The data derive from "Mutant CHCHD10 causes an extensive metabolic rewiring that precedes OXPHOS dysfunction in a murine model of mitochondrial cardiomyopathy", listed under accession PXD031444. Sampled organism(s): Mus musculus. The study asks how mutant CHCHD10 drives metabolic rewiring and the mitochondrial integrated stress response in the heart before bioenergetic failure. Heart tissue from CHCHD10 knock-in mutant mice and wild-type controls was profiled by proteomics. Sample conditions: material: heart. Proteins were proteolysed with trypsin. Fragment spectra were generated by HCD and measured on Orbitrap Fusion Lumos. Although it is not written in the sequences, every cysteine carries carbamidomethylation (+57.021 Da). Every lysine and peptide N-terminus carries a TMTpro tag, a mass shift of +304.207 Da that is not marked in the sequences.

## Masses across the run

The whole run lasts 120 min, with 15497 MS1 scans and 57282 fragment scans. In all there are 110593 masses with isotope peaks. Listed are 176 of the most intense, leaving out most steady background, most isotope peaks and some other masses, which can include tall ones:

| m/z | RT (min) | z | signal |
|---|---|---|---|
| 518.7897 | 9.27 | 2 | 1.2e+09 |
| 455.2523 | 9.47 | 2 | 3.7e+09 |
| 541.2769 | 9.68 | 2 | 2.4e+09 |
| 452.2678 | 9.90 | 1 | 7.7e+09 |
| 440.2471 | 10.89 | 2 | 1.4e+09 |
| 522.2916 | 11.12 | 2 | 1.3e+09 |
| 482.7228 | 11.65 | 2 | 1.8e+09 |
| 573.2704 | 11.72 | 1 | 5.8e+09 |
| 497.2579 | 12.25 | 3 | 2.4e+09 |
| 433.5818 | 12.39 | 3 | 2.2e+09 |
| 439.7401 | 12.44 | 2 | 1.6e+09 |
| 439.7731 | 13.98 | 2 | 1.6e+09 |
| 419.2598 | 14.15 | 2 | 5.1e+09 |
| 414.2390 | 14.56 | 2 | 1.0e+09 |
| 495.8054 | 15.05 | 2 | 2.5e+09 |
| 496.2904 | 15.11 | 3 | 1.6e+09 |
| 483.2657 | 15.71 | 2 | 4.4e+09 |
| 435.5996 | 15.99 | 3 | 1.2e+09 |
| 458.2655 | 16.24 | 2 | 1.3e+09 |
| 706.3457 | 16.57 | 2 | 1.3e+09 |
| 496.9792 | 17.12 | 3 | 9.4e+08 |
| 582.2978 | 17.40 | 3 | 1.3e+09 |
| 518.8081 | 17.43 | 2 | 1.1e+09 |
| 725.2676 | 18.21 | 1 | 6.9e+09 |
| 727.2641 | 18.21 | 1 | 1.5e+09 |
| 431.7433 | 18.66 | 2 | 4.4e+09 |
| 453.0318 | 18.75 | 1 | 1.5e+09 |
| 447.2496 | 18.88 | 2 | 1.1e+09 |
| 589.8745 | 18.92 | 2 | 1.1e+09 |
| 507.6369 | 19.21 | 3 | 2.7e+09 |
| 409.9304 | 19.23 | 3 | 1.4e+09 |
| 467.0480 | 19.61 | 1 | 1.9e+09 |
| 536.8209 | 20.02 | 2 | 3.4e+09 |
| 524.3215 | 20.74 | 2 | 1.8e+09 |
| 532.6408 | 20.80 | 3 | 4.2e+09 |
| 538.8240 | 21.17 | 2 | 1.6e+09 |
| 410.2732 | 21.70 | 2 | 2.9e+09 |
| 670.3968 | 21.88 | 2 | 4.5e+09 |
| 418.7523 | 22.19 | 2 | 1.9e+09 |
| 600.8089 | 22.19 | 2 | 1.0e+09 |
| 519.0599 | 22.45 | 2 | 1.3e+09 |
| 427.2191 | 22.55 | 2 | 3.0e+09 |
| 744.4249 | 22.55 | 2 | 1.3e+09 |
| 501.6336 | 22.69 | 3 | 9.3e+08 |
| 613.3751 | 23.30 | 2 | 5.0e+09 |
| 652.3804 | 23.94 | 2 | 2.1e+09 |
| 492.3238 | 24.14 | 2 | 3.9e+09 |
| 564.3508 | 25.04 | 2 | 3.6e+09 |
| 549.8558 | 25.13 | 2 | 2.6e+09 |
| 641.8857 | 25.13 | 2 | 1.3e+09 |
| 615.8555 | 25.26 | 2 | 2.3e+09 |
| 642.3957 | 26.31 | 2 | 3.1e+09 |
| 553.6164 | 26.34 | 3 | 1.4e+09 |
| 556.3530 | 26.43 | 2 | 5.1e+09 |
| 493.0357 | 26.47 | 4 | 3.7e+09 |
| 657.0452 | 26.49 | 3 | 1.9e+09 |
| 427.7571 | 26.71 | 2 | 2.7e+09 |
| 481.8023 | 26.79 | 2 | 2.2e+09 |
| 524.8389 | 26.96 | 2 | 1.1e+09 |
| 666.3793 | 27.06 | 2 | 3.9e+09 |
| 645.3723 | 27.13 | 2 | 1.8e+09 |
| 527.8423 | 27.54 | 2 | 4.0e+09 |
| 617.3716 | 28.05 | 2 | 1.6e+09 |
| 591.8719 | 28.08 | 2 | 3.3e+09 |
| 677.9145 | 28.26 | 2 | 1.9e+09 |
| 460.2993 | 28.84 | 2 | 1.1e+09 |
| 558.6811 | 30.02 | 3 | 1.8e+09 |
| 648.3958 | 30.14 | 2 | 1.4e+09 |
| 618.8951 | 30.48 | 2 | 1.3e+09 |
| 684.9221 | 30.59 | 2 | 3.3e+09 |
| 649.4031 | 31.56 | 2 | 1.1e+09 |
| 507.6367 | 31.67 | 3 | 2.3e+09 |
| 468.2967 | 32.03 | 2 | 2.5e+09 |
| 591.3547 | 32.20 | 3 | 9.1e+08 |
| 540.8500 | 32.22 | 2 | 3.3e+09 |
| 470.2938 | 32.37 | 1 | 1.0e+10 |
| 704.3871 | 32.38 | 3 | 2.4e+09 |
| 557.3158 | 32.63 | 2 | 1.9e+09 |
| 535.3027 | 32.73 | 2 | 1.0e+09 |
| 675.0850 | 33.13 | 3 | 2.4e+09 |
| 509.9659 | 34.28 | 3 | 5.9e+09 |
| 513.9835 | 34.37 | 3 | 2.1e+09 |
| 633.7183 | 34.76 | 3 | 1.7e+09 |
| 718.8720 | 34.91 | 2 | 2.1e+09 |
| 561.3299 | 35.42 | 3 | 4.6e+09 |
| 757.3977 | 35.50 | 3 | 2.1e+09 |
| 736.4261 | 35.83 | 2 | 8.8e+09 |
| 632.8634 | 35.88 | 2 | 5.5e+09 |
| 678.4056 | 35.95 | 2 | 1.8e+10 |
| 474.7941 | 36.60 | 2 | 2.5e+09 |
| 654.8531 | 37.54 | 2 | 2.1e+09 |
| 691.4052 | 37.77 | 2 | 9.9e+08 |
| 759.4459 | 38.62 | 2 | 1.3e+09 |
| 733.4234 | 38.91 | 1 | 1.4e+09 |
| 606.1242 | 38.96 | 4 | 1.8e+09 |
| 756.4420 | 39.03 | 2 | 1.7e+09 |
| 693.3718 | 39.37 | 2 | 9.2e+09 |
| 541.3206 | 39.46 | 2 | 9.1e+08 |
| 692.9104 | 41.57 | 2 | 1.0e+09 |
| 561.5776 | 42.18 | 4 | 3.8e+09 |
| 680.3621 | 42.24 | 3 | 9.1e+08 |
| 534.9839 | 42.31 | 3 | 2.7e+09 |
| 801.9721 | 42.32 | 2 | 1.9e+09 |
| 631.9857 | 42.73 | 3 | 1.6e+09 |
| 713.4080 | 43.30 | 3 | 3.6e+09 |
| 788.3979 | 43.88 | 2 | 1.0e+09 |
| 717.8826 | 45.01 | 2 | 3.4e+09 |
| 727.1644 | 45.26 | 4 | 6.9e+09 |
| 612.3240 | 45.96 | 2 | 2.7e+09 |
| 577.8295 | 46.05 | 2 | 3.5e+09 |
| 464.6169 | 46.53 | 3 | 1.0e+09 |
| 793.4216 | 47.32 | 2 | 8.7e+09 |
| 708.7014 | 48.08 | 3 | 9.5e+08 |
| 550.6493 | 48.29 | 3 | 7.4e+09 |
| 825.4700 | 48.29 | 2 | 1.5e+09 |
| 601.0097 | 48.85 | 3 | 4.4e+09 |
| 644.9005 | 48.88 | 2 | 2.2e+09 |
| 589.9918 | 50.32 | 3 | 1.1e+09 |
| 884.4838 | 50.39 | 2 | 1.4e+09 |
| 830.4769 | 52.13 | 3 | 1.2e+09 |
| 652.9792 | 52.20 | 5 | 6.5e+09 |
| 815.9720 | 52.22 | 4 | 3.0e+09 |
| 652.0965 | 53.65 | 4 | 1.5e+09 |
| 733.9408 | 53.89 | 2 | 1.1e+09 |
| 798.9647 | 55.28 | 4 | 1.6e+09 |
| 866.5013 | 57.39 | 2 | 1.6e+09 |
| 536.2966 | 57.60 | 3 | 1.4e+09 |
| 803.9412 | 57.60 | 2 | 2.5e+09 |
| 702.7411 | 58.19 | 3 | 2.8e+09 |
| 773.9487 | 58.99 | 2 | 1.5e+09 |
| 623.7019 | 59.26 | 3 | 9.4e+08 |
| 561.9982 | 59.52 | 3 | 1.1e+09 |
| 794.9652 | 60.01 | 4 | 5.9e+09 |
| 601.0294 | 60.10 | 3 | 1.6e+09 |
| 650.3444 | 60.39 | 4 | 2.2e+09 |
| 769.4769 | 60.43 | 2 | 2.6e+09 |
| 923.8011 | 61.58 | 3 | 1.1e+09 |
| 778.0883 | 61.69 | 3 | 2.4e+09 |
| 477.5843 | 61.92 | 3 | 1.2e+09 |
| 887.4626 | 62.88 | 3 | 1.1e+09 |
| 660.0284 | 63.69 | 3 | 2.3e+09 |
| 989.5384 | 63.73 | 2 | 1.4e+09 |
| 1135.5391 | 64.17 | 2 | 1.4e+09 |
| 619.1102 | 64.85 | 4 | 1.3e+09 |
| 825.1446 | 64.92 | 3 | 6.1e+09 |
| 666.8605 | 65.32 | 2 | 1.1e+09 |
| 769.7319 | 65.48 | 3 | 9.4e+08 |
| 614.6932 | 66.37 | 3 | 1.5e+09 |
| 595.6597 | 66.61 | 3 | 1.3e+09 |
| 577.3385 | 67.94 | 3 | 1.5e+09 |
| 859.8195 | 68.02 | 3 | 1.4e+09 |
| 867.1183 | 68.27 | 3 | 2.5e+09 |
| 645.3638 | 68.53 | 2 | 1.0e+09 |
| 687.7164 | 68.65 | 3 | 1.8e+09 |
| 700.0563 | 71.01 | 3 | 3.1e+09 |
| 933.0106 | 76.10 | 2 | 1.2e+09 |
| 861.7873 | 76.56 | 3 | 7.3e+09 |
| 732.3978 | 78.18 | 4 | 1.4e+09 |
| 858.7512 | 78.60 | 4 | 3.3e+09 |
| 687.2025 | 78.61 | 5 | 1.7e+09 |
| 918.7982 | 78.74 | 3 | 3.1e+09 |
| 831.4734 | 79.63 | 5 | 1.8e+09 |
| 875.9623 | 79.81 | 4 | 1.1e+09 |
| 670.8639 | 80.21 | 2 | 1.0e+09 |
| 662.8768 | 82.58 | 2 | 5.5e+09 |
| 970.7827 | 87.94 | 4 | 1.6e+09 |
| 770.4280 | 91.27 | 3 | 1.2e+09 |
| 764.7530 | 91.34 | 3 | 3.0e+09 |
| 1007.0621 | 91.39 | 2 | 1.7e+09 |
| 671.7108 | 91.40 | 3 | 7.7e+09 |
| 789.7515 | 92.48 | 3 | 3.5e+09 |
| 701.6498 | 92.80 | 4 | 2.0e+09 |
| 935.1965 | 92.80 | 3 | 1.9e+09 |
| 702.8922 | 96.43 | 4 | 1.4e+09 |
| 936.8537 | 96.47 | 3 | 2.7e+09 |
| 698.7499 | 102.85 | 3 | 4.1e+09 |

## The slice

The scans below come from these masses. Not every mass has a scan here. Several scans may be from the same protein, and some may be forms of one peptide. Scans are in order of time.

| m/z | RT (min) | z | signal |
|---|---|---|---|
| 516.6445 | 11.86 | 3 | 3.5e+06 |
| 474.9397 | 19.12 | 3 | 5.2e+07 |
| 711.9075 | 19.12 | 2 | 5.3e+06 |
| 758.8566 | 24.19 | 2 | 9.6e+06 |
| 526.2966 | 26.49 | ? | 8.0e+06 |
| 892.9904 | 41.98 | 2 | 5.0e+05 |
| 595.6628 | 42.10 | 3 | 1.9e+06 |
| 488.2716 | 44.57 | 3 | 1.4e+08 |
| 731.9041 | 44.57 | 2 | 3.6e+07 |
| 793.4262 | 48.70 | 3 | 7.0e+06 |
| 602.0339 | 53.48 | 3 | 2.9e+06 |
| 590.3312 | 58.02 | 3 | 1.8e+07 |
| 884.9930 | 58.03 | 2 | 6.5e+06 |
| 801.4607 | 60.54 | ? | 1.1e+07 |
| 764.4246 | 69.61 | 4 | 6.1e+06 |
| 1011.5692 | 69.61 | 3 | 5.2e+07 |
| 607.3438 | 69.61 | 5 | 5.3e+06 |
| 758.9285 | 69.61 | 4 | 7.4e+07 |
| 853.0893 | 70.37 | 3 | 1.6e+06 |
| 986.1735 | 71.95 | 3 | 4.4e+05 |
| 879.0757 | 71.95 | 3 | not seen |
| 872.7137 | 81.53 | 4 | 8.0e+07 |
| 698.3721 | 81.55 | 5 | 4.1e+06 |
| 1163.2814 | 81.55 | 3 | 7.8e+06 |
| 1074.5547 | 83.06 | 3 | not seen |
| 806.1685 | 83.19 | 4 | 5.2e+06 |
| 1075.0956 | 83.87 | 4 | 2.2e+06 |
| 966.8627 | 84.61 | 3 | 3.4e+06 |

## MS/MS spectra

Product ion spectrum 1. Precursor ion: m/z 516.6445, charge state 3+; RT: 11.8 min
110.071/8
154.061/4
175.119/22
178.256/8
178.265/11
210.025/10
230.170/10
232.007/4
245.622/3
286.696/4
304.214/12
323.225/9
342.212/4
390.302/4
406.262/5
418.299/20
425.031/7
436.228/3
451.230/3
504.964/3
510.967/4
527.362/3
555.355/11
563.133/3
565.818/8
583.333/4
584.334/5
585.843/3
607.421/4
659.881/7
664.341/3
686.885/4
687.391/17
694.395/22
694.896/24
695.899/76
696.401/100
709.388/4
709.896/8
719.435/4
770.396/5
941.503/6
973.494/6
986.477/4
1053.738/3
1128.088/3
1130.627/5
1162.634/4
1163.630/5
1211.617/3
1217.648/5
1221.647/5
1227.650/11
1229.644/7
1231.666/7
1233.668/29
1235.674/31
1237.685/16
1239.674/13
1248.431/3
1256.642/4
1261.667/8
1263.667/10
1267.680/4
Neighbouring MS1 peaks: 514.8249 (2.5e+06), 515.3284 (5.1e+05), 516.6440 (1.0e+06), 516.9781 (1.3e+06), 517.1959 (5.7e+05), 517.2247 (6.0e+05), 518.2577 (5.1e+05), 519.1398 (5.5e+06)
Sequence: IHQEEKR
Estimated confidence: probable
From: Septin-8 (Septin8, Q8CHH9)
Fragment assignments: 175.119 is y1; 607.421 is y2; 304.214 is y2(2+); 1130.627 is y6; 565.818 is y6(2+); 418.299 is b1; 555.355 is b2; 342.212 is b3(2+); 941.503 is b5; 719.435 is y3-NH3; 390.302 is a1; 527.362 is a2; 510.967 is precursor-NH3(3+); 110.071 is H immonium

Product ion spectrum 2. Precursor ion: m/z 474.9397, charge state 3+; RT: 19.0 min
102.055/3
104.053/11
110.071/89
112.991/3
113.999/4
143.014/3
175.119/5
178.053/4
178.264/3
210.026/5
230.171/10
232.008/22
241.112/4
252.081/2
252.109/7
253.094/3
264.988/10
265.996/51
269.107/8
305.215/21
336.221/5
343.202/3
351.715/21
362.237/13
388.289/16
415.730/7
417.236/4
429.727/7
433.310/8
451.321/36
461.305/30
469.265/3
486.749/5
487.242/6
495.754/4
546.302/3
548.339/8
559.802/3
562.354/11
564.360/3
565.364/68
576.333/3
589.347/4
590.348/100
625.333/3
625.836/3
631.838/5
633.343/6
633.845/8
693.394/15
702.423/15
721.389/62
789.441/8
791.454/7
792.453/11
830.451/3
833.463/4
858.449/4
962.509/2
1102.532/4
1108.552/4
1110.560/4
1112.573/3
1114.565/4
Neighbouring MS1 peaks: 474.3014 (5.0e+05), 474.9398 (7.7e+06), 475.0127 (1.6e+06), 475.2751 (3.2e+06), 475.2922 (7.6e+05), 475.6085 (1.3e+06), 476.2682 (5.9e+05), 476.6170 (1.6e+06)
Sequence: GVEMHNK
Estimated confidence: confident
From: Hexokinase-2 (Hk2, O08528)
Fragment assignments: 451.321 is y1; 565.364 is y2; 702.423 is y3; 351.715 is y3(2+); 833.463 is y4; 417.236 is y4(2+); 962.509 is y5; 362.237 is b1; 461.305 is b2; 590.348 is b3; 721.389 is b4; 858.449 is b5; 429.727 is b5(2+); 486.749 is b6(2+); 548.339 is y2-NH3; 343.202 is y3-NH3(2+); 433.310 is a2; 562.354 is a3; 693.394 is a4; 830.451 is a5; 469.265 is precursor-NH3(3+); 241.112 is int MH-CO; 252.109 is int HN; 269.107 is int MH; 102.055 is E immonium; 104.053 is M immonium; 110.071 is H immonium; 305.215 is cleaved tag

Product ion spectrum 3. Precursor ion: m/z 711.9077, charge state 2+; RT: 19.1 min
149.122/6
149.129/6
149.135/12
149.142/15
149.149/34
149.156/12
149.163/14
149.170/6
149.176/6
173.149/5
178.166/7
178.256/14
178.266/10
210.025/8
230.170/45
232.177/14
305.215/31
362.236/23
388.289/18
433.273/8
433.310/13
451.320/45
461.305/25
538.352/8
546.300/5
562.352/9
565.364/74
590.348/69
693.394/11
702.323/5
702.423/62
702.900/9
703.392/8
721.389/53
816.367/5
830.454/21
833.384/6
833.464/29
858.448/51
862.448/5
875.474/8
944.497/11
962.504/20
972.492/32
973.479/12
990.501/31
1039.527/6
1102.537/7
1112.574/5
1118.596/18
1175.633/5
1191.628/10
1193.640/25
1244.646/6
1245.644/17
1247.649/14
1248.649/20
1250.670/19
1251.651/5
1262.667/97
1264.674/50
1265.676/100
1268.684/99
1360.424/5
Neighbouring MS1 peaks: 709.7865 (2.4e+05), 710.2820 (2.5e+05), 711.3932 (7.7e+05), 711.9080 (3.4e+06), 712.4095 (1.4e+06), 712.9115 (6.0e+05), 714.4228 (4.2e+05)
Same neutral mass as scan 2, at another charge and at about the same time. The peaks in common include that scan's b3, b4, b5, y1, y2, y3, y4 and y5.
Sequence: GVEMHNK
Estimated confidence: confident
From: Hexokinase-2 (Hk2, O08528)
Fragment assignments: 451.320 is y1; 565.364 is y2; 702.423 is y3; 833.464 is y4; 962.504 is y5; 362.236 is b1; 461.305 is b2; 590.348 is b3; 721.389 is b4; 858.448 is b5; 972.492 is b6; 944.497 is y5-H2O; 433.310 is a2; 562.352 is a3; 693.394 is a4; 830.454 is a5; 702.900 is precursor-H2O(2+); 703.392 is precursor-NH3(2+); 305.215 is cleaved tag

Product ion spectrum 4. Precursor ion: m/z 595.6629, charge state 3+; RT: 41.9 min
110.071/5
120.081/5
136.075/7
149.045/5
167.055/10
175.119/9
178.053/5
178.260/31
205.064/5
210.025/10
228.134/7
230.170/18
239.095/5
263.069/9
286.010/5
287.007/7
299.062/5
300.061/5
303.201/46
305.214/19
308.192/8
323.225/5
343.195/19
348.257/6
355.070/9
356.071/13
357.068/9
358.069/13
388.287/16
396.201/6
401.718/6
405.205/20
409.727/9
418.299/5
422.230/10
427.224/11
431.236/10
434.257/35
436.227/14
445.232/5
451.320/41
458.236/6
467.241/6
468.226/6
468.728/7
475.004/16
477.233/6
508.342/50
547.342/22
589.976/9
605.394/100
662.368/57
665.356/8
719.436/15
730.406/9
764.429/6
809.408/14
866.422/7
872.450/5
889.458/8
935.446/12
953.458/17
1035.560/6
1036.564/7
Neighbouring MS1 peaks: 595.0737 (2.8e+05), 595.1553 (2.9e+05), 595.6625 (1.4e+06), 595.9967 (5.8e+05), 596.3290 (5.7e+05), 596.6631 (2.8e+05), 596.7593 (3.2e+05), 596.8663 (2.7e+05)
Sequence: EIDM(ox)GSLNPGK
Estimated confidence: confident
From: Hexokinase-2 (Hk2, O08528)
Fragment assignments: 451.320 is y1; 508.342 is y2; 605.394 is y3; 303.201 is y3(2+); 719.436 is y4; 434.257 is b1; 547.342 is b2; 662.368 is b3; 809.408 is b4; 866.422 is b5; 953.458 is b6; 889.458 is b6-CH4SO; 935.446 is b6-H2O; 205.064 is int M(ox)G; 228.134 is int LN; 263.069 is int DM(ox); 305.214 is cleaved tag

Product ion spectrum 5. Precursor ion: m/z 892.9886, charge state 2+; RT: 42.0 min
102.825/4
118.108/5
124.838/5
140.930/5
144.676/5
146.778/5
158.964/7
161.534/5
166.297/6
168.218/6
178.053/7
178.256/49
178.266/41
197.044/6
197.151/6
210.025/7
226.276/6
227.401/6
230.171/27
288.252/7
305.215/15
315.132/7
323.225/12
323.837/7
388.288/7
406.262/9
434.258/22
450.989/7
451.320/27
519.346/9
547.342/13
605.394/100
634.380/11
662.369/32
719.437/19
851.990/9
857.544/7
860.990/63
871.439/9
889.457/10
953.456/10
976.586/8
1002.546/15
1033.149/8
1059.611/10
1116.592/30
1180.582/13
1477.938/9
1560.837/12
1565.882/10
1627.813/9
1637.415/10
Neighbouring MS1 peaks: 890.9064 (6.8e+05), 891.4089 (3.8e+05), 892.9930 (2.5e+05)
Same neutral mass as scan 4, at another charge and at about the same time. The peaks in common include scan 4's b1, b2, b3, b6, y1, y3 and y4.
Sequence: EIDM(ox)GSLNPGK
Estimated confidence: confident
From: Hexokinase-2 (Hk2, O08528)
Fragment assignments: 451.320 is y1; 605.394 is y3; 719.437 is y4; 434.258 is b1; 547.342 is b2; 662.369 is b3; 953.456 is b6; 1180.582 is b8; 1059.611 is y8-CH4SO; 889.457 is b6-CH4SO; 1002.546 is b7-CH4SO; 1116.592 is b8-CH4SO; 406.262 is a1; 519.346 is a2; 634.380 is a3; 860.990 is precursor-CH4SO(2+); 305.215 is cleaved tag

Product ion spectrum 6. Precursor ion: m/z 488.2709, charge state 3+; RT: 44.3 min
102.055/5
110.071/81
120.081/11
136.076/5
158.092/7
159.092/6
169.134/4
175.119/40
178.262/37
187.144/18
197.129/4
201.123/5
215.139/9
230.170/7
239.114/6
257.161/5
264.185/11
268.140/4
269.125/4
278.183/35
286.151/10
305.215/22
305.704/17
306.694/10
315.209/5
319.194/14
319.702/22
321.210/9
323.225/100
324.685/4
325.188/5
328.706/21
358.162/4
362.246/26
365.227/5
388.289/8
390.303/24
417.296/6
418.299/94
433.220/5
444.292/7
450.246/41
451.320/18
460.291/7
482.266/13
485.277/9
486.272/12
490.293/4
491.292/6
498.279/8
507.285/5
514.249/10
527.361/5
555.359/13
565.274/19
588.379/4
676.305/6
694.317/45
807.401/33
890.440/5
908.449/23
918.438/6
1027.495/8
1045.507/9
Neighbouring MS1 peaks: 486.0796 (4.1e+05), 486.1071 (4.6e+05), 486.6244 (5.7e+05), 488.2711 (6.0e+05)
Sequence: IHTLEDFQR
Estimated confidence: confident
From: 3-hydroxyacyl-CoA dehydrogenase type-2 (Hsd17b10, A2AFQ2)
Fragment assignments: 175.119 is y1; 450.246 is y3; 565.274 is y4; 694.317 is y5; 807.401 is y6; 908.449 is y7; 1045.507 is y8; 418.299 is b1; 555.359 is b2; 278.183 is b2(2+); 328.706 is b3(2+); 507.285 is b6(2+); 158.092 is y1-NH3; 286.151 is y2-NH3; 433.220 is y3-NH3; 676.305 is y5-H2O; 890.440 is y7-H2O; 1027.495 is y8-H2O; 514.249 is y8-H2O(2+); 319.702 is b3-H2O(2+); 498.279 is b6-H2O(2+); 390.303 is a1; 527.361 is a2; 482.266 is precursor-H2O(3+); 187.144 is int TL-CO; 197.129 is int TL-H2O; 215.139 is int TL; 239.114 is int HT; 358.162 is int LED; 102.055 is E immonium; 110.071 is H immonium; 120.081 is F immonium; 305.215 is cleaved tag

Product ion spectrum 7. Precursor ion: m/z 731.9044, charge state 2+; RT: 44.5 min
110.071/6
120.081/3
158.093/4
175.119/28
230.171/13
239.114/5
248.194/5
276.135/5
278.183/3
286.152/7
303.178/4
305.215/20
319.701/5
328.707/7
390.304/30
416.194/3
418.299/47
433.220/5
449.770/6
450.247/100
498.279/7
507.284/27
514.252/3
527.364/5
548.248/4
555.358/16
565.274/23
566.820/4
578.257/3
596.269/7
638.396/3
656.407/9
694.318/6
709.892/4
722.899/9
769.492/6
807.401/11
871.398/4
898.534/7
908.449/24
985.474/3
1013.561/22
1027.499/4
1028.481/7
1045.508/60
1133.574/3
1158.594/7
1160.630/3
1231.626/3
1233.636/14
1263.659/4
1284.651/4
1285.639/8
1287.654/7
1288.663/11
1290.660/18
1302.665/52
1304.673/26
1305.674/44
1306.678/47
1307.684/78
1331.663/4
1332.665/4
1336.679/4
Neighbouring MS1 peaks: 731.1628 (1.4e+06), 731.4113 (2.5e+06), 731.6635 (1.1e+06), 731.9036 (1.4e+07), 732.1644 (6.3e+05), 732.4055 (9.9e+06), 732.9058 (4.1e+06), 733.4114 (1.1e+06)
Same neutral mass as scan 6, at another charge and at about the same time. Shared peaks include that scan's b6(2+), y1, y3, y4, y5, y6, y7 and y8.
Sequence: IHTLEDFQR
Estimated confidence: confident
From: 3-hydroxyacyl-CoA dehydrogenase type-2 (Hsd17b10, A2AFQ2)
Fragment assignments: 175.119 is y1; 303.178 is y2; 450.247 is y3; 565.274 is y4; 694.318 is y5; 807.401 is y6; 908.449 is y7; 1045.508 is y8; 418.299 is b1; 555.358 is b2; 656.407 is b3; 769.492 is b4; 898.534 is b5; 449.770 is b5(2+); 1013.561 is b6; 507.284 is b6(2+); 1160.630 is b7; 158.093 is y1-NH3; 286.152 is y2-NH3; 433.220 is y3-NH3; 548.248 is y4-NH3; 1027.499 is y8-H2O; 1028.481 is y8-NH3; 514.252 is y8-H2O(2+); 638.396 is b3-H2O; 498.279 is b6-H2O(2+); 390.304 is a1; 527.364 is a2; 722.899 is precursor-H2O(2+); 239.114 is int HT; 276.135 is int FQ; 110.071 is H immonium; 120.081 is F immonium; 305.215 is cleaved tag

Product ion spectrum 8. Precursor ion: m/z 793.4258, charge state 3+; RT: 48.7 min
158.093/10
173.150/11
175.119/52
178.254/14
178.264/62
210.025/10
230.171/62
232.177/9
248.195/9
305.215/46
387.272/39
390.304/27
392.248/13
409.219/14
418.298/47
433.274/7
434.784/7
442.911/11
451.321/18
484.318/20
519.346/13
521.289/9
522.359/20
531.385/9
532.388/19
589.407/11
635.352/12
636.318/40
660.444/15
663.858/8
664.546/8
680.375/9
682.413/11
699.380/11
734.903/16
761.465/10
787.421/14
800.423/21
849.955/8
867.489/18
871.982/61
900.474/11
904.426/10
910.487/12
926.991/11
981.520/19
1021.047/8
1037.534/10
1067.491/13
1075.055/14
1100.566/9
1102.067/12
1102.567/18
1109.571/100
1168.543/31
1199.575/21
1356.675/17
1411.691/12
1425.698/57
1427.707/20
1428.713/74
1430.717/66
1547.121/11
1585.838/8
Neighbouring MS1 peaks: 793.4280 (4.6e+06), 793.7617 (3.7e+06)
Sequence: SEDGSGKGAAMVTAVAYR
Estimated confidence: confident
From: Hexokinase-2 (Hk2, O08528)
Fragment assignments: 175.119 is y1; 409.219 is y3; 680.375 is y6; 910.487 is y8; 981.520 is y9; 1109.571 is y11; 871.982 is y15(2+); 392.248 is b1; 521.289 is b2; 636.318 is b3; 635.352 is b7(2+); 663.858 is b8(2+); 699.380 is b9(2+); 734.903 is b10(2+); 800.423 is b11(2+); 849.955 is b12(2+); 900.474 is b13(2+); 1021.047 is b16(2+); 1102.567 is b17(2+); 158.093 is y1-NH3; 926.991 is b14-H2O(2+); 787.421 is precursor-H2O(3+); 305.215 is cleaved tag
Likely co-fragmented peptide: ITYGQCGDVLR (2+, m/z 793.42): 387.272 is y3; 519.346 is b2; 682.413 is b3; 867.489 is b5; 904.426 is y8; 1067.491 is y9; 1168.543 is y10; 1199.575 is b8

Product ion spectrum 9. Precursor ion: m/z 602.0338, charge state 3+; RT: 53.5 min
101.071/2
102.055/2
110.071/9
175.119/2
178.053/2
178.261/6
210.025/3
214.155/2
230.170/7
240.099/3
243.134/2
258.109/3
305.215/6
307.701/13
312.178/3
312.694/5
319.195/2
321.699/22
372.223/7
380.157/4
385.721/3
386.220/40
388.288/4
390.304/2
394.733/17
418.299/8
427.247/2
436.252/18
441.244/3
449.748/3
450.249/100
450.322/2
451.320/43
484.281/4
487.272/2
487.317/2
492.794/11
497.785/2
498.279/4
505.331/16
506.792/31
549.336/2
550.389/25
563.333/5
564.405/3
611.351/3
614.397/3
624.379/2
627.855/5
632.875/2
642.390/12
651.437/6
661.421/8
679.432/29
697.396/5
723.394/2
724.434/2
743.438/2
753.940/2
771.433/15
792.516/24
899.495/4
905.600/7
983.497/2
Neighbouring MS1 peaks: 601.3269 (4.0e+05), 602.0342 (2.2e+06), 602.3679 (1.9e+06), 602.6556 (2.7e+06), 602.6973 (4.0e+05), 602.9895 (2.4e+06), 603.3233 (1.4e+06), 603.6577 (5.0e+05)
Sequence: LSHEQLLEVK
Estimated confidence: confident
From: Hexokinase-2 (Hk2, O08528)
Fragment assignments: 451.320 is y1; 550.389 is y2; 679.432 is y3; 792.516 is y4; 905.600 is y5; 418.299 is b1; 505.331 is b2; 642.390 is b3; 321.699 is b3(2+); 771.433 is b4; 386.220 is b4(2+); 899.495 is b5; 450.249 is b5(2+); 506.792 is b6(2+); 563.333 is b7(2+); 627.855 is b8(2+); 661.421 is y3-H2O; 487.317 is b2-H2O; 624.379 is b3-H2O; 312.694 is b3-H2O(2+); 441.244 is b5-H2O(2+); 497.785 is b6-H2O(2+); 498.279 is b6-NH3(2+); 390.304 is a1; 614.397 is a3; 743.438 is a4; 240.099 is int EQ-H2O; 243.134 is int LE; 258.109 is int EQ; 484.281 is int EQLL; 101.071 is Q immonium; 102.055 is E immonium; 110.071 is H immonium; 305.215 is cleaved tag

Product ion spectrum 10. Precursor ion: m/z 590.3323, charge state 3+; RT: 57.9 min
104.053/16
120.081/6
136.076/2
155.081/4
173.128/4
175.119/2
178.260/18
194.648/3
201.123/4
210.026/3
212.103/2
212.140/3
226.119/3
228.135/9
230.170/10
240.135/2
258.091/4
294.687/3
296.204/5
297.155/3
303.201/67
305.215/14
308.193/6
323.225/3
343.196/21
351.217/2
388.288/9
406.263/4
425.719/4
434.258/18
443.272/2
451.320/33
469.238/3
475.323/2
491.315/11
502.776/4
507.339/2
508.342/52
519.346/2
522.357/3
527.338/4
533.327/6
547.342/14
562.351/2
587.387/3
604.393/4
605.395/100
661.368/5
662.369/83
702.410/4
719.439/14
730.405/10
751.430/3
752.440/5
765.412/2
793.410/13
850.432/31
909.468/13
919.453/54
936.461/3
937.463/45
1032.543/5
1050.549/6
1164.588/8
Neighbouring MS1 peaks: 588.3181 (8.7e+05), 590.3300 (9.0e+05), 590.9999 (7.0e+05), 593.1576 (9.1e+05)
Against scan 5, this peptide measures about 15.99 Da lighter. Shared peaks include that scan's b1, b2, b3, y1, y3 and y4. Shifted by that mass: that scan's b6 to 937.463, b8 to 1164.588.
Sequence: EIDMGSLNPGK
Estimated confidence: confident
From: Hexokinase-2 (Hk2, O08528)
Fragment assignments: 451.320 is y1; 508.342 is y2; 605.395 is y3; 303.201 is y3(2+); 719.439 is y4; 434.258 is b1; 547.342 is b2; 662.369 is b3; 793.410 is b4; 850.432 is b5; 937.463 is b6; 1050.549 is b7; 1164.588 is b8; 491.315 is y2-NH3; 587.387 is y3-H2O; 294.687 is y3-NH3(2+); 702.410 is y4-NH3; 919.453 is b6-H2O; 1032.543 is b7-H2O; 406.263 is a1; 519.346 is a2; 765.412 is a4; 909.468 is a6; 155.081 is int PG; 173.128 is int SL-CO; 201.123 is int SL; 212.103 is int NP; 228.135 is int LN; 104.053 is M immonium; 305.215 is cleaved tag

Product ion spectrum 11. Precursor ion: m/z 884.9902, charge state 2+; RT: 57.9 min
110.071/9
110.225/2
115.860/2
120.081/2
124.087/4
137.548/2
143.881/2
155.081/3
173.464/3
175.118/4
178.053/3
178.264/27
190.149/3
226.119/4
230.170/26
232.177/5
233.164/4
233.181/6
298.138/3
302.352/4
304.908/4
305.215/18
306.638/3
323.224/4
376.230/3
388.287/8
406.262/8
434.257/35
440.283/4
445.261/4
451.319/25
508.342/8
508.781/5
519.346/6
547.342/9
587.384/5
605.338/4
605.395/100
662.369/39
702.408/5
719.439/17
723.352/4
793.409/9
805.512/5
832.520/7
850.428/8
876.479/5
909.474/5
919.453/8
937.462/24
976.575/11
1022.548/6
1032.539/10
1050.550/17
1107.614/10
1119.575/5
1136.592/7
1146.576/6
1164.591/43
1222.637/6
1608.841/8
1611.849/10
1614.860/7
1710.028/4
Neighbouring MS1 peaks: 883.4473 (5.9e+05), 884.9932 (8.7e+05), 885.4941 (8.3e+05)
Same neutral mass as scan 10, at another charge and at about the same time. Recurring here: that scan's b5, b6, b7, b8, y1, y2, y3 and y4.
Sequence: EIDMGSLNPGK
Estimated confidence: confident
From: Hexokinase-2 (Hk2, O08528)
Fragment assignments: 451.319 is y1; 508.342 is y2; 605.395 is y3; 719.439 is y4; 832.520 is y5; 976.575 is y7; 1107.614 is y8; 1222.637 is y9; 434.257 is b1; 547.342 is b2; 662.369 is b3; 793.409 is b4; 850.428 is b5; 937.462 is b6; 1050.550 is b7; 1164.591 is b8; 587.384 is y3-H2O; 702.408 is y4-NH3; 919.453 is b6-H2O; 1032.539 is b7-H2O; 1146.576 is b8-H2O; 406.262 is a1; 519.346 is a2; 1022.548 is a7; 1136.592 is a8; 876.479 is precursor-NH3(2+); 155.081 is int PG; 305.215 is cleaved tag

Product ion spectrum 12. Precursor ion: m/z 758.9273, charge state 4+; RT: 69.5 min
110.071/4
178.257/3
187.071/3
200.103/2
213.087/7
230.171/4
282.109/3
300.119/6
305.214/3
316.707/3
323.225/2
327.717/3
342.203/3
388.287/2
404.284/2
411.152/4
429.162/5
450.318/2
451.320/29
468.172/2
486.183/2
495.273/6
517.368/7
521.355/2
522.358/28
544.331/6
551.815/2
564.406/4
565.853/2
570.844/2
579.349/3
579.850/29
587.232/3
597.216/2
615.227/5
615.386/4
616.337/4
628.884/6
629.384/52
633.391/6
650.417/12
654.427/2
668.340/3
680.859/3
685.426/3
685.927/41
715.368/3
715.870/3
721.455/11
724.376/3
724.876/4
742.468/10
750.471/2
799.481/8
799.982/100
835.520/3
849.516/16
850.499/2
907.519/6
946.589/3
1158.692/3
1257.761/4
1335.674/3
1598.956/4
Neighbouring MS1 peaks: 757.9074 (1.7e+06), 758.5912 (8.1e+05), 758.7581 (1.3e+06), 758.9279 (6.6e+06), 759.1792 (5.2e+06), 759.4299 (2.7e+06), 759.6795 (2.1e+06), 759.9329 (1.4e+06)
Sequence: RLVGQGATAVLLDVPDSEGEAQAK
Estimated confidence: confident
From: 3-hydroxyacyl-CoA dehydrogenase type-2 (Hsd17b10, A2AFQ2)
Fragment assignments: 451.320 is y1; 522.358 is y2; 650.417 is y3; 721.455 is y4; 850.499 is y5; 907.519 is y6; 1335.674 is y10; 668.340 is y10(2+); 544.331 is b8(2+); 1158.692 is b9; 579.850 is b9(2+); 1257.761 is b10; 629.384 is b10(2+); 685.927 is b11(2+); 742.468 is b12(2+); 1598.956 is b13; 799.982 is b13(2+); 849.516 is b14(2+); 633.391 is y3-NH3; 570.844 is b9-H2O(2+); 187.071 is int EG; 200.103 is int AQ; 213.087 is int PD; 282.109 is int PDS-H2O; 300.119 is int PDS; 342.203 is int LLD; 429.162 is int PDSE; 486.183 is int PDSEG; 615.227 is int PDSEGE; 305.214 is cleaved tag

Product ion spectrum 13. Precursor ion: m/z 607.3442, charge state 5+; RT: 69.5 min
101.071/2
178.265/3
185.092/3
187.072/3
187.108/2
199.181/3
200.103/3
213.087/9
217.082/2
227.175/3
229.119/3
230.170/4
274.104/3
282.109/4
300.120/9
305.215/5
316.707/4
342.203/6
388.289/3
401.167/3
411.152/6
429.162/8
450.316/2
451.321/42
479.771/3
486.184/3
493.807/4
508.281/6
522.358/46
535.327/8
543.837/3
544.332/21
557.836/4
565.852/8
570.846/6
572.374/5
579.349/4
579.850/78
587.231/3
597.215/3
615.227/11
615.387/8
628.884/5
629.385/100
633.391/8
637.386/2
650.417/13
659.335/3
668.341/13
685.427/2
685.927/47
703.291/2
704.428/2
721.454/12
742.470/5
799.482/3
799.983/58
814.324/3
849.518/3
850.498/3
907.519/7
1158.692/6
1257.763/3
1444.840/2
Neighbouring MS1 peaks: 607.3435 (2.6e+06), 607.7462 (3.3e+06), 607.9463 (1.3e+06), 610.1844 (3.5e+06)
Same neutral mass as scan 12, at another charge and at about the same time. The peaks in common include that scan's b14(2+), y1, y2, y3, y4, y5, y6 and y10(2+).
Sequence: RLVGQGATAVLLDVPDSEGEAQAK
Estimated confidence: confident
From: 3-hydroxyacyl-CoA dehydrogenase type-2 (Hsd17b10, A2AFQ2)
Fragment assignments: 451.321 is y1; 522.358 is y2; 650.417 is y3; 721.454 is y4; 850.498 is y5; 907.519 is y6; 668.341 is y10(2+); 493.807 is b7(2+); 544.332 is b8(2+); 1158.692 is b9; 579.850 is b9(2+); 1257.763 is b10; 629.385 is b10(2+); 685.927 is b11(2+); 742.470 is b12(2+); 799.983 is b13(2+); 849.518 is b14(2+); 633.391 is y3-NH3; 704.428 is y4-NH3; 659.335 is y10-H2O(2+); 535.327 is b8-H2O(2+); 570.846 is b9-H2O(2+); 185.092 is int PD-CO; 187.072 is int EG; 199.181 is int LL-CO; 200.103 is int AQ; 213.087 is int PD; 217.082 is int SE; 227.175 is int LL; 229.119 is int LD; 274.104 is int SEG; 282.109 is int PDS-H2O; 300.120 is int PDS; 342.203 is int LLD; 429.162 is int PDSE; 486.184 is int PDSEG; 615.227 is int PDSEGE; 101.071 is Q immonium; 305.215 is cleaved tag

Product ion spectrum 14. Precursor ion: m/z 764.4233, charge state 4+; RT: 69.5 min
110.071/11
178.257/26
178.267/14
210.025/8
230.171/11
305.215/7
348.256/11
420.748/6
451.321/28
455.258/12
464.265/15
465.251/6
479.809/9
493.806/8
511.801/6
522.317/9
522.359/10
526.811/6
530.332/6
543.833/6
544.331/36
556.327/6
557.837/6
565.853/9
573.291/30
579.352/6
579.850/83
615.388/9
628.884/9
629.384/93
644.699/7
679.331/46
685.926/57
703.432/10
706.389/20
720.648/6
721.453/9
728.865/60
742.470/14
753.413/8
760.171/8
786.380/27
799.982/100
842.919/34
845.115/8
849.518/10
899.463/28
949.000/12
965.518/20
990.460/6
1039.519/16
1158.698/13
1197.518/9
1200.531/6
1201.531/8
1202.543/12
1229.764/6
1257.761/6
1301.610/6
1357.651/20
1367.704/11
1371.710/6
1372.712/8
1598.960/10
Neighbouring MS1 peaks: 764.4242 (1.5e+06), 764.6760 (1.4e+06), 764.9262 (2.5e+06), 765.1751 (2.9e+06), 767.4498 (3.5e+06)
Compared with scan 13, this peptide measures about 21.98 Da heavier. Recurring here: that scan's b10(2+), b11(2+), b12(2+), b13(2+), b14(2+), y1, y2 and y4. Moved by the same mass, divided by the ion's charge: scan 13's y10(2+) to 679.331.
Sequence: RLVGQGATAVLLDVPDSEGEAQAK and a sodium ion in place of a proton (+21.982 Da), position not fixed by the fragments
Estimated confidence: probable
From: 3-hydroxyacyl-CoA dehydrogenase type-2 (Hsd17b10, A2AFQ2)
Fragment assignments: 451.321 is y1; 522.359 is y2; 721.453 is y4; 465.251 is y6(2+); 573.291 is y8(2+); 1357.651 is y10; 679.331 is y10(2+); 728.865 is y11(2+); 786.380 is y12(2+); 842.919 is y13(2+); 899.463 is y14(2+); 949.000 is y15(2+); 493.806 is b7(2+); 544.331 is b8(2+); 1158.698 is b9; 579.850 is b9(2+); 1257.761 is b10; 629.384 is b10(2+); 685.926 is b11(2+); 742.470 is b12(2+); 1598.960 is b13; 799.982 is b13(2+); 849.518 is b14(2+); 1229.764 is a10; 760.171 is precursor-NH3(4+); 305.215 is cleaved tag

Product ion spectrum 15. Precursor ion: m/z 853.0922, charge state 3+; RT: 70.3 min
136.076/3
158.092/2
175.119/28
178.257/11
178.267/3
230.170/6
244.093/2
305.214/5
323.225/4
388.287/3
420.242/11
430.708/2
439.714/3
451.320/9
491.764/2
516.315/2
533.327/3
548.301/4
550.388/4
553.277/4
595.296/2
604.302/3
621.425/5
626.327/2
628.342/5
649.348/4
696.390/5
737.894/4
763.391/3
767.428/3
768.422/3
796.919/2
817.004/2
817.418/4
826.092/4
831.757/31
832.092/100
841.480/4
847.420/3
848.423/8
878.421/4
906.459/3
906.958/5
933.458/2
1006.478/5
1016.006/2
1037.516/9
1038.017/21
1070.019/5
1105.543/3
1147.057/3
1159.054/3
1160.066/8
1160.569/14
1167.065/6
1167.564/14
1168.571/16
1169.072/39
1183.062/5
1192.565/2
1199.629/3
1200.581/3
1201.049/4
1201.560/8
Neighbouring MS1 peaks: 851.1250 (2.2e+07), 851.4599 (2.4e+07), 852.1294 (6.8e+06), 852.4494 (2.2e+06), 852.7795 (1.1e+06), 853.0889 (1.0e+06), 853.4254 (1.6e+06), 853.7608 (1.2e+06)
Sequence: DLYANTVLSGGTTM(ox)YPGIADR, carrying a sodium ion in place of a proton (+21.982 Da) at an undetermined site
Estimated confidence: unlikely
Alternatives: DLYANTVLSGGTTM(ox)YPGLADR and a sodium ion in place of a proton (+21.982 Da), position not fixed by the fragments, unlikely; DLYANTVLSGGTTMYP(ox)GIADR plus a sodium ion in place of a proton (+21.982 Da), site not determined, unlikely
From: Actin, cytoplasmic 2 (Actg1, P63260) (or a close relative), if the peptide is right
Fragment assignments for the first candidate: 175.119 is y1; 553.277 is y5; 420.242 is b1; 533.327 is b2; 696.390 is b3; 767.428 is b4; 158.092 is y1-NH3; 831.757 is precursor-CH4SO(3+); 847.420 is precursor-NH3(3+); 136.076 is Y immonium; 305.214 is cleaved tag

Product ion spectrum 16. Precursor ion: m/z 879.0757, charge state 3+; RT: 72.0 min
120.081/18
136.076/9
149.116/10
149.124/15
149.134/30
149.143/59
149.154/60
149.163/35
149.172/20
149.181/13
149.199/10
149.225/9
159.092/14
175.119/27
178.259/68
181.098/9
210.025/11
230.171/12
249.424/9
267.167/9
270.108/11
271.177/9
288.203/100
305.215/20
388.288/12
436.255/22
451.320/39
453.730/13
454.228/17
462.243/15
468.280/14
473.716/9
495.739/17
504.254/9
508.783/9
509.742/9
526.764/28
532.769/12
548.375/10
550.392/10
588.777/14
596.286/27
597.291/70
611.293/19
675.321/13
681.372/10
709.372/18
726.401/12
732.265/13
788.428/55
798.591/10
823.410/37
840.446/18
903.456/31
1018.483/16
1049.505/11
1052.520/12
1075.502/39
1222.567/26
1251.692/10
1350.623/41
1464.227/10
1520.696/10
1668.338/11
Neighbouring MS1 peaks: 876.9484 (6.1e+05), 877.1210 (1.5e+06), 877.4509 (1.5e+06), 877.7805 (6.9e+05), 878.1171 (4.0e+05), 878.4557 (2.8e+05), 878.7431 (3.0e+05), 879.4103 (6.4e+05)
Sequence: MCINM(ox)EWGAFGDDGTLNDIR
Estimated confidence: probable
From: Hexokinase-2 (Hk2, O08528)
Fragment assignments: 175.119 is y1; 288.203 is y2; 788.428 is y7; 903.456 is y8; 1018.483 is y9; 509.742 is y9(2+); 1075.502 is y10; 1222.567 is y11; 1350.623 is y13; 436.255 is b1; 596.286 is b2; 709.372 is b3; 823.410 is b4; 271.177 is y2-NH3; 681.372 is a3; 120.081 is F immonium; 159.092 is W immonium; 305.215 is cleaved tag

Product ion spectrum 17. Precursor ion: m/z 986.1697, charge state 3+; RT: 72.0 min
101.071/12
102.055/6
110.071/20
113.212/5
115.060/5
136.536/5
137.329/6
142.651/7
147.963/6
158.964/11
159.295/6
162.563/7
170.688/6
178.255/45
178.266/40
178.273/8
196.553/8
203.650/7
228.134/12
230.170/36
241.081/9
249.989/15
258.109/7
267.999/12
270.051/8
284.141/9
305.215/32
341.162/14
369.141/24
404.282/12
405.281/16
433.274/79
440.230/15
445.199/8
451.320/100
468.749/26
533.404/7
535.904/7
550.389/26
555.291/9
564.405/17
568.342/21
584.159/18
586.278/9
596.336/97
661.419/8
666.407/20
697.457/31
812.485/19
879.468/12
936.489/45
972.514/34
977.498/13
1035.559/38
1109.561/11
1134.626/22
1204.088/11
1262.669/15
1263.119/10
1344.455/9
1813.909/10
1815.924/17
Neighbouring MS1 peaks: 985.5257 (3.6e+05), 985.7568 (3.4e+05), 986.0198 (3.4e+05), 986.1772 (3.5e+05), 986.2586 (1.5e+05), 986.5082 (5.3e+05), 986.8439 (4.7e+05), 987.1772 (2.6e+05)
Sequence: QYPWGVVQVENENHCDFVK
Estimated confidence: confident
From: Septin-8 (Septin8, Q8CHH9) (or a close relative)
Fragment assignments: 451.320 is y1; 550.389 is y2; 697.457 is y3; 812.485 is y4; 972.514 is y5; 555.291 is y6(2+); 433.274 is b1; 596.336 is b2; 879.468 is b4; 936.489 is b5; 1035.559 is b6; 1134.626 is b7; 405.281 is a1; 568.342 is a2; 228.134 is int VQ; 284.141 is int PW; 341.162 is int PWG; 440.230 is int PWGV; 101.071 is Q immonium; 102.055 is E immonium; 110.071 is H immonium; 305.215 is cleaved tag

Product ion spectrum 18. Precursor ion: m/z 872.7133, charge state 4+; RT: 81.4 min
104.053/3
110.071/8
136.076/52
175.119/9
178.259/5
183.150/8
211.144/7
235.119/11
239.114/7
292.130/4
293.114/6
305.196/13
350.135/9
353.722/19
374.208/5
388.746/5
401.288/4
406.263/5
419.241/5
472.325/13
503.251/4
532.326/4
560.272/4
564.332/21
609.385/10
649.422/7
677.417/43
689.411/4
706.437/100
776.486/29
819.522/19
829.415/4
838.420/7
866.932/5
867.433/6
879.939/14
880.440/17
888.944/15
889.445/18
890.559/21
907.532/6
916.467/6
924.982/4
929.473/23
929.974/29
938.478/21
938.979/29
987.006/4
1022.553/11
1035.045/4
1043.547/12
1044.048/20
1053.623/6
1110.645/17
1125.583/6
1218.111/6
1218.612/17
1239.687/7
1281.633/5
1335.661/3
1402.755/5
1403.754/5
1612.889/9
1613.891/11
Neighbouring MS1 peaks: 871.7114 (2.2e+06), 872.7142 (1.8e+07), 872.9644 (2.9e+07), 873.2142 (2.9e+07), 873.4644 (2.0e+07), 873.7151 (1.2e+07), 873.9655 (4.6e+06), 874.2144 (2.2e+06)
Sequence: TTGIVMDSGDGVTHTVPIYEGYALPHAILR
Estimated confidence: confident
From: Actin, cytoplasmic 2 (Actg1, P63260) (or a close relative)
Fragment assignments: 175.119 is y1; 401.288 is y3; 472.325 is y4; 609.385 is y5; 305.196 is y5(2+); 706.437 is y6; 353.722 is y6(2+); 819.522 is y7; 890.559 is y8; 1053.623 is y9; 1110.645 is y10; 1239.687 is y11; 1402.755 is y12; 1612.889 is y14; 406.263 is b1; 564.332 is b3; 677.417 is b4; 776.486 is b5; 907.532 is b6; 1022.553 is b7; 1281.633 is b10; 838.420 is b14(2+); 888.944 is b15(2+); 938.478 is b16(2+); 987.006 is b17(2+); 1043.547 is b18(2+); 1218.111 is b21(2+); 689.411 is y6-NH3; 829.415 is b14-H2O(2+); 879.939 is b15-H2O(2+); 929.473 is b16-H2O(2+); 649.422 is a4; 183.150 is int PI-CO; 211.144 is int PI; 235.119 is int PH; 239.114 is int TH; 292.130 is int GYA; 293.114 is int YE; 350.135 is int YEG; 374.208 is int PIY; 419.241 is int ALPH; 503.251 is int PIYE; 532.326 is int PHAIL; 560.272 is int PIYEG; 104.053 is M immonium; 110.071 is H immonium; 136.076 is Y immonium; 880.440 is b15-H2O(2+) isotope; 889.445 is b15(2+) isotope; 929.974 is b16-H2O(2+) isotope; 938.979 is b16(2+) isotope; 1044.048 is b18(2+) isotope; 1218.612 is b21(2+) isotope; 1403.754 is y12 isotope; 1613.891 is y14 isotope

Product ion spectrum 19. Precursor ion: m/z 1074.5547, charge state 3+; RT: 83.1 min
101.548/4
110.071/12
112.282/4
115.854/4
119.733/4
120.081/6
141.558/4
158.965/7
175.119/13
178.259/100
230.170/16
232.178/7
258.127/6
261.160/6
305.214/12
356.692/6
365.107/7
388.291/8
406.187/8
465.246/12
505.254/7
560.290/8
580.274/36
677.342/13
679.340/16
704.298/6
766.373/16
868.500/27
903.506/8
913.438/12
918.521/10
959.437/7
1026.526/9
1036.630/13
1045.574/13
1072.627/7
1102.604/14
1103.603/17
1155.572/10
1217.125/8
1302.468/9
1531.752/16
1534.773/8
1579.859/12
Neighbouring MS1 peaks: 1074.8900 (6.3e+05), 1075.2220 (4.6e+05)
Sequence: CDVSFLESEDGSGKGAALITAVACR
Estimated confidence: confident
From: Hexokinase-2 (Hk2, O08528)
Fragment assignments: 175.119 is y1; 406.187 is y3; 505.254 is y4; 677.342 is y6; 903.506 is y8; 1045.574 is y10; 1102.604 is y11; 868.500 is y15(2+); 465.246 is b1; 580.274 is b2; 679.340 is b3; 766.373 is b4; 913.438 is b5; 1026.526 is b6; 1155.572 is b7; 120.081 is F immonium; 305.214 is cleaved tag; 1103.603 is y11 isotope

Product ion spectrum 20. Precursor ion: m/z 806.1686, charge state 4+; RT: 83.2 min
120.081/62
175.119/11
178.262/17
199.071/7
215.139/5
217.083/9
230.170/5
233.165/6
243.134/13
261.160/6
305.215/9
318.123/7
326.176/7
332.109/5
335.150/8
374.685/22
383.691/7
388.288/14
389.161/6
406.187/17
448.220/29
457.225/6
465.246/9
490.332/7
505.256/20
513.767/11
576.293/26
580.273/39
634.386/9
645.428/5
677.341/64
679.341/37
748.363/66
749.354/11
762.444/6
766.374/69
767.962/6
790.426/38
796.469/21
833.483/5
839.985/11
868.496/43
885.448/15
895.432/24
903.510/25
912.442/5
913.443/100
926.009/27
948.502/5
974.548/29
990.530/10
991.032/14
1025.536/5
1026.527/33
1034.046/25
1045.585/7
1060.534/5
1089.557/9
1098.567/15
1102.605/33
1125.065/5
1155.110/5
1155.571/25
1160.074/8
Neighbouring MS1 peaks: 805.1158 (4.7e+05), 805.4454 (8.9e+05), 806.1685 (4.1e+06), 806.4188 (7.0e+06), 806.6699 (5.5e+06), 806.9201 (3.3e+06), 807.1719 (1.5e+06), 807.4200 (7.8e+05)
Same neutral mass as scan 19, in a different charge state and at about the same time. Recurring here: scan 19's y1, y3, y4, y6, y8, y10, y11 and y15(2+).
Sequence: CDVSFLESEDGSGKGAALITAVACR
Estimated confidence: confident
From: Hexokinase-2 (Hk2, O08528)
Fragment assignments: 175.119 is y1; 335.150 is y2; 406.187 is y3; 505.256 is y4; 576.293 is y5; 677.341 is y6; 790.426 is y7; 903.510 is y8; 974.548 is y9; 1045.585 is y10; 1102.605 is y11; 767.962 is y12(2+); 796.469 is y13(2+); 839.985 is y14(2+); 868.496 is y15(2+); 926.009 is y16(2+); 990.530 is y17(2+); 1034.046 is y18(2+); 1098.567 is y19(2+); 1155.110 is y20(2+); 465.246 is b1; 580.273 is b2; 679.341 is b3; 766.374 is b4; 913.443 is b5; 1026.527 is b6; 1155.571 is b7; 1060.534 is b14(2+); 1160.074 is b17(2+); 318.123 is y2-NH3; 389.161 is y3-NH3; 1025.536 is y18-NH3(2+); 1089.557 is y19-H2O(2+); 748.363 is b4-H2O; 895.432 is b5-H2O; 885.448 is a5; 199.071 is int ES-H2O; 215.139 is int IT; 217.083 is int ES; 233.165 is int FL-CO; 243.134 is int LE; 261.160 is int FL; 332.109 is int SED; 490.332 is int GK; 634.386 is int GSGK; 120.081 is F immonium; 305.215 is cleaved tag; 991.032 is y17(2+) isotope

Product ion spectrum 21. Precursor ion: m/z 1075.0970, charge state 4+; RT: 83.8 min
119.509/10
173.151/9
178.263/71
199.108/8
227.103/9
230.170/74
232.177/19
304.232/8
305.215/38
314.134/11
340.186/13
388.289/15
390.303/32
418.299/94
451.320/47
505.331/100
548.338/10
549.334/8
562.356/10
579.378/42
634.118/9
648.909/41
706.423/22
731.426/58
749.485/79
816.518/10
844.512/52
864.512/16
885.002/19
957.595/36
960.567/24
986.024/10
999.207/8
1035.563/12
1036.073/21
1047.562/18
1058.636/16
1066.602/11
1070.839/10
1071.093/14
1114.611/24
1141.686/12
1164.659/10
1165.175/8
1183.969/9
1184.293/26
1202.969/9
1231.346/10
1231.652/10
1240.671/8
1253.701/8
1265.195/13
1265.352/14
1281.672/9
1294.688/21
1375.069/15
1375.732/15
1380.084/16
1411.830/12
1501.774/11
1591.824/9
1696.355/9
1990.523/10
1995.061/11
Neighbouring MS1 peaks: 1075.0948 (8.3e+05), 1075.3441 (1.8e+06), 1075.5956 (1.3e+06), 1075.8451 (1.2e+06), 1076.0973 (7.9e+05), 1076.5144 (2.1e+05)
Sequence: LSPELLTTGSFETKDVSDIEDDKDGIQK
Estimated confidence: confident
From: Hexokinase-2 (Hk2, O08528)
Fragment assignments: 451.320 is y1; 579.378 is y2; 749.485 is y4; 864.512 is y5; 648.909 is y6(2+); 1411.830 is y7; 706.423 is y7(2+); 885.002 is y10(2+); 986.024 is y12(2+); 1035.563 is y13(2+); 418.299 is b1; 505.331 is b2; 731.426 is b4; 844.512 is b5; 957.595 is b6; 1058.636 is b7; 1114.611 is b15(2+); 562.356 is y2-NH3; 1141.686 is b8-H2O; 390.303 is a1; 816.518 is a5; 1070.839 is precursor-NH3(4+); 199.108 is int PE-CO; 227.103 is int PE; 314.134 is int SPE; 340.186 is int PEL; 548.338 is int KD; 305.215 is cleaved tag; 1036.073 is y13(2+) isotope; 1071.093 is precursor-NH3(4+) isotope

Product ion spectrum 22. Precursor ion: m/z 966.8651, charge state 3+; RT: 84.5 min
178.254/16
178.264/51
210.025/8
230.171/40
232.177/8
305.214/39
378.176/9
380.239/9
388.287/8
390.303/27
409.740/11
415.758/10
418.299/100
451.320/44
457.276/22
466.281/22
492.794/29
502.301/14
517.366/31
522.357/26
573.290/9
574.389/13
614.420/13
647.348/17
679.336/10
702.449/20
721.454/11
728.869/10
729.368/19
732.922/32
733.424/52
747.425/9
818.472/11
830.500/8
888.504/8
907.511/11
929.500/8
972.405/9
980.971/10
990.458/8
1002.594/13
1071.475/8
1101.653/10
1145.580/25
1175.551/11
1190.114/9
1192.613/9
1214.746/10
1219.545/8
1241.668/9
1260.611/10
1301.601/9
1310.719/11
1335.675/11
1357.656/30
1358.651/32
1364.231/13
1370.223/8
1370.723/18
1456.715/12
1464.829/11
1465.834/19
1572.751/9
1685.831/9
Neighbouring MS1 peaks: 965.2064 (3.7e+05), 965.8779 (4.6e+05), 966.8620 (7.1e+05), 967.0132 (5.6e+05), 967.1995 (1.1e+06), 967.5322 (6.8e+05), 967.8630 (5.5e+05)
Sequence: unidentified

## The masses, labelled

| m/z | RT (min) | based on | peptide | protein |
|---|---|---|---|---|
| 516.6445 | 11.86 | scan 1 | IHQEEKR | Septin8 |
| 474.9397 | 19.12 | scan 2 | GVEMHNK | Hk2 |
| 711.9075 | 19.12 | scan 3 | GVEMHNK | Hk2 |
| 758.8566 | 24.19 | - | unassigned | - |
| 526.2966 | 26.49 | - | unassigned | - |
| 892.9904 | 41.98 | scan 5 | EIDM(ox)GSLNPGK | Hk2 |
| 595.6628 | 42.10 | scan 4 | EIDM(ox)GSLNPGK | Hk2 |
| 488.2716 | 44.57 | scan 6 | IHTLEDFQR | Hsd17b10 |
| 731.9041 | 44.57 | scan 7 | IHTLEDFQR | Hsd17b10 |
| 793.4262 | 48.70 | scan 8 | SEDGSGKGAAMVTAVAYR | Hk2 |
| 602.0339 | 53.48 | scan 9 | LSHEQLLEVK | Hk2 |
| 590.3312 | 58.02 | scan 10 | EIDMGSLNPGK | Hk2 |
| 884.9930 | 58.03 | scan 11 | EIDMGSLNPGK | Hk2 |
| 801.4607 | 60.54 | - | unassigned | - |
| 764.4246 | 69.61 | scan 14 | RLVGQGATAVLLDVPDSEGEAQAK plus a sodium ion in place of a proton (+21.982 Da), site not determined | Hsd17b10 |
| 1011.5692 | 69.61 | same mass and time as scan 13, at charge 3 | RLVGQGATAVLLDVPDSEGEAQAK | Hsd17b10 |
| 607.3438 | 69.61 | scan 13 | RLVGQGATAVLLDVPDSEGEAQAK | Hsd17b10 |
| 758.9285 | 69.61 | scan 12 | RLVGQGATAVLLDVPDSEGEAQAK | Hsd17b10 |
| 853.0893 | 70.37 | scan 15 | DLYANTVLSGGTTM(ox)YPGIADR + a sodium ion in place of a proton (+21.982 Da) (site open) (only a guess) | Actg1 (or a close relative), if the peptide is right |
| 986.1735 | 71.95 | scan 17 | QYPWGVVQVENENHCDFVK | Septin8 (or a close relative) |
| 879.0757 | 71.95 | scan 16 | MCINM(ox)EWGAFGDDGTLNDIR | Hk2 |
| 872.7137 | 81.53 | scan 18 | TTGIVMDSGDGVTHTVPIYEGYALPHAILR | Actg1 (or a close relative) |
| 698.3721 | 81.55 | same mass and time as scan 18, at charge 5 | TTGIVMDSGDGVTHTVPIYEGYALPHAILR | Actg1 (or a close relative) |
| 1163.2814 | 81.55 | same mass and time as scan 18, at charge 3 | TTGIVMDSGDGVTHTVPIYEGYALPHAILR | Actg1 (or a close relative) |
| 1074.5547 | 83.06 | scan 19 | CDVSFLESEDGSGKGAALITAVACR | Hk2 |
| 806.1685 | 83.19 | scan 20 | CDVSFLESEDGSGKGAALITAVACR | Hk2 |
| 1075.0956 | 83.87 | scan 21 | LSPELLTTGSFETKDVSDIEDDKDGIQK | Hk2 |
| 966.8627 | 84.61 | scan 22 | unassigned | - |

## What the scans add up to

- Scans 1 and 17: 2 peptides of Septin-8 (Septin8, Q8CHH9). These scans cover residues 257-275 and 376-382 of its 429 residues. 1 of the peptides could also come from a close relative.
- Scans 2, 3, 4, 5, 8, 9, 10, 11, 16, 19, 20 and 21: 7 peptides of Hexokinase-2 (Hk2, O08528). These scans cover residues 255-274, 280-290, 324-351, 445-462, 479-488, 552-558 and 886-910 of its 917 residues.
- Scans 6, 7, 12, 13 and 14: 2 peptides of 3-hydroxyacyl-CoA dehydrogenase type-2 (Hsd17b10, A2AFQ2). These scans cover residues 29-52 and 108-116 of its 271 residues.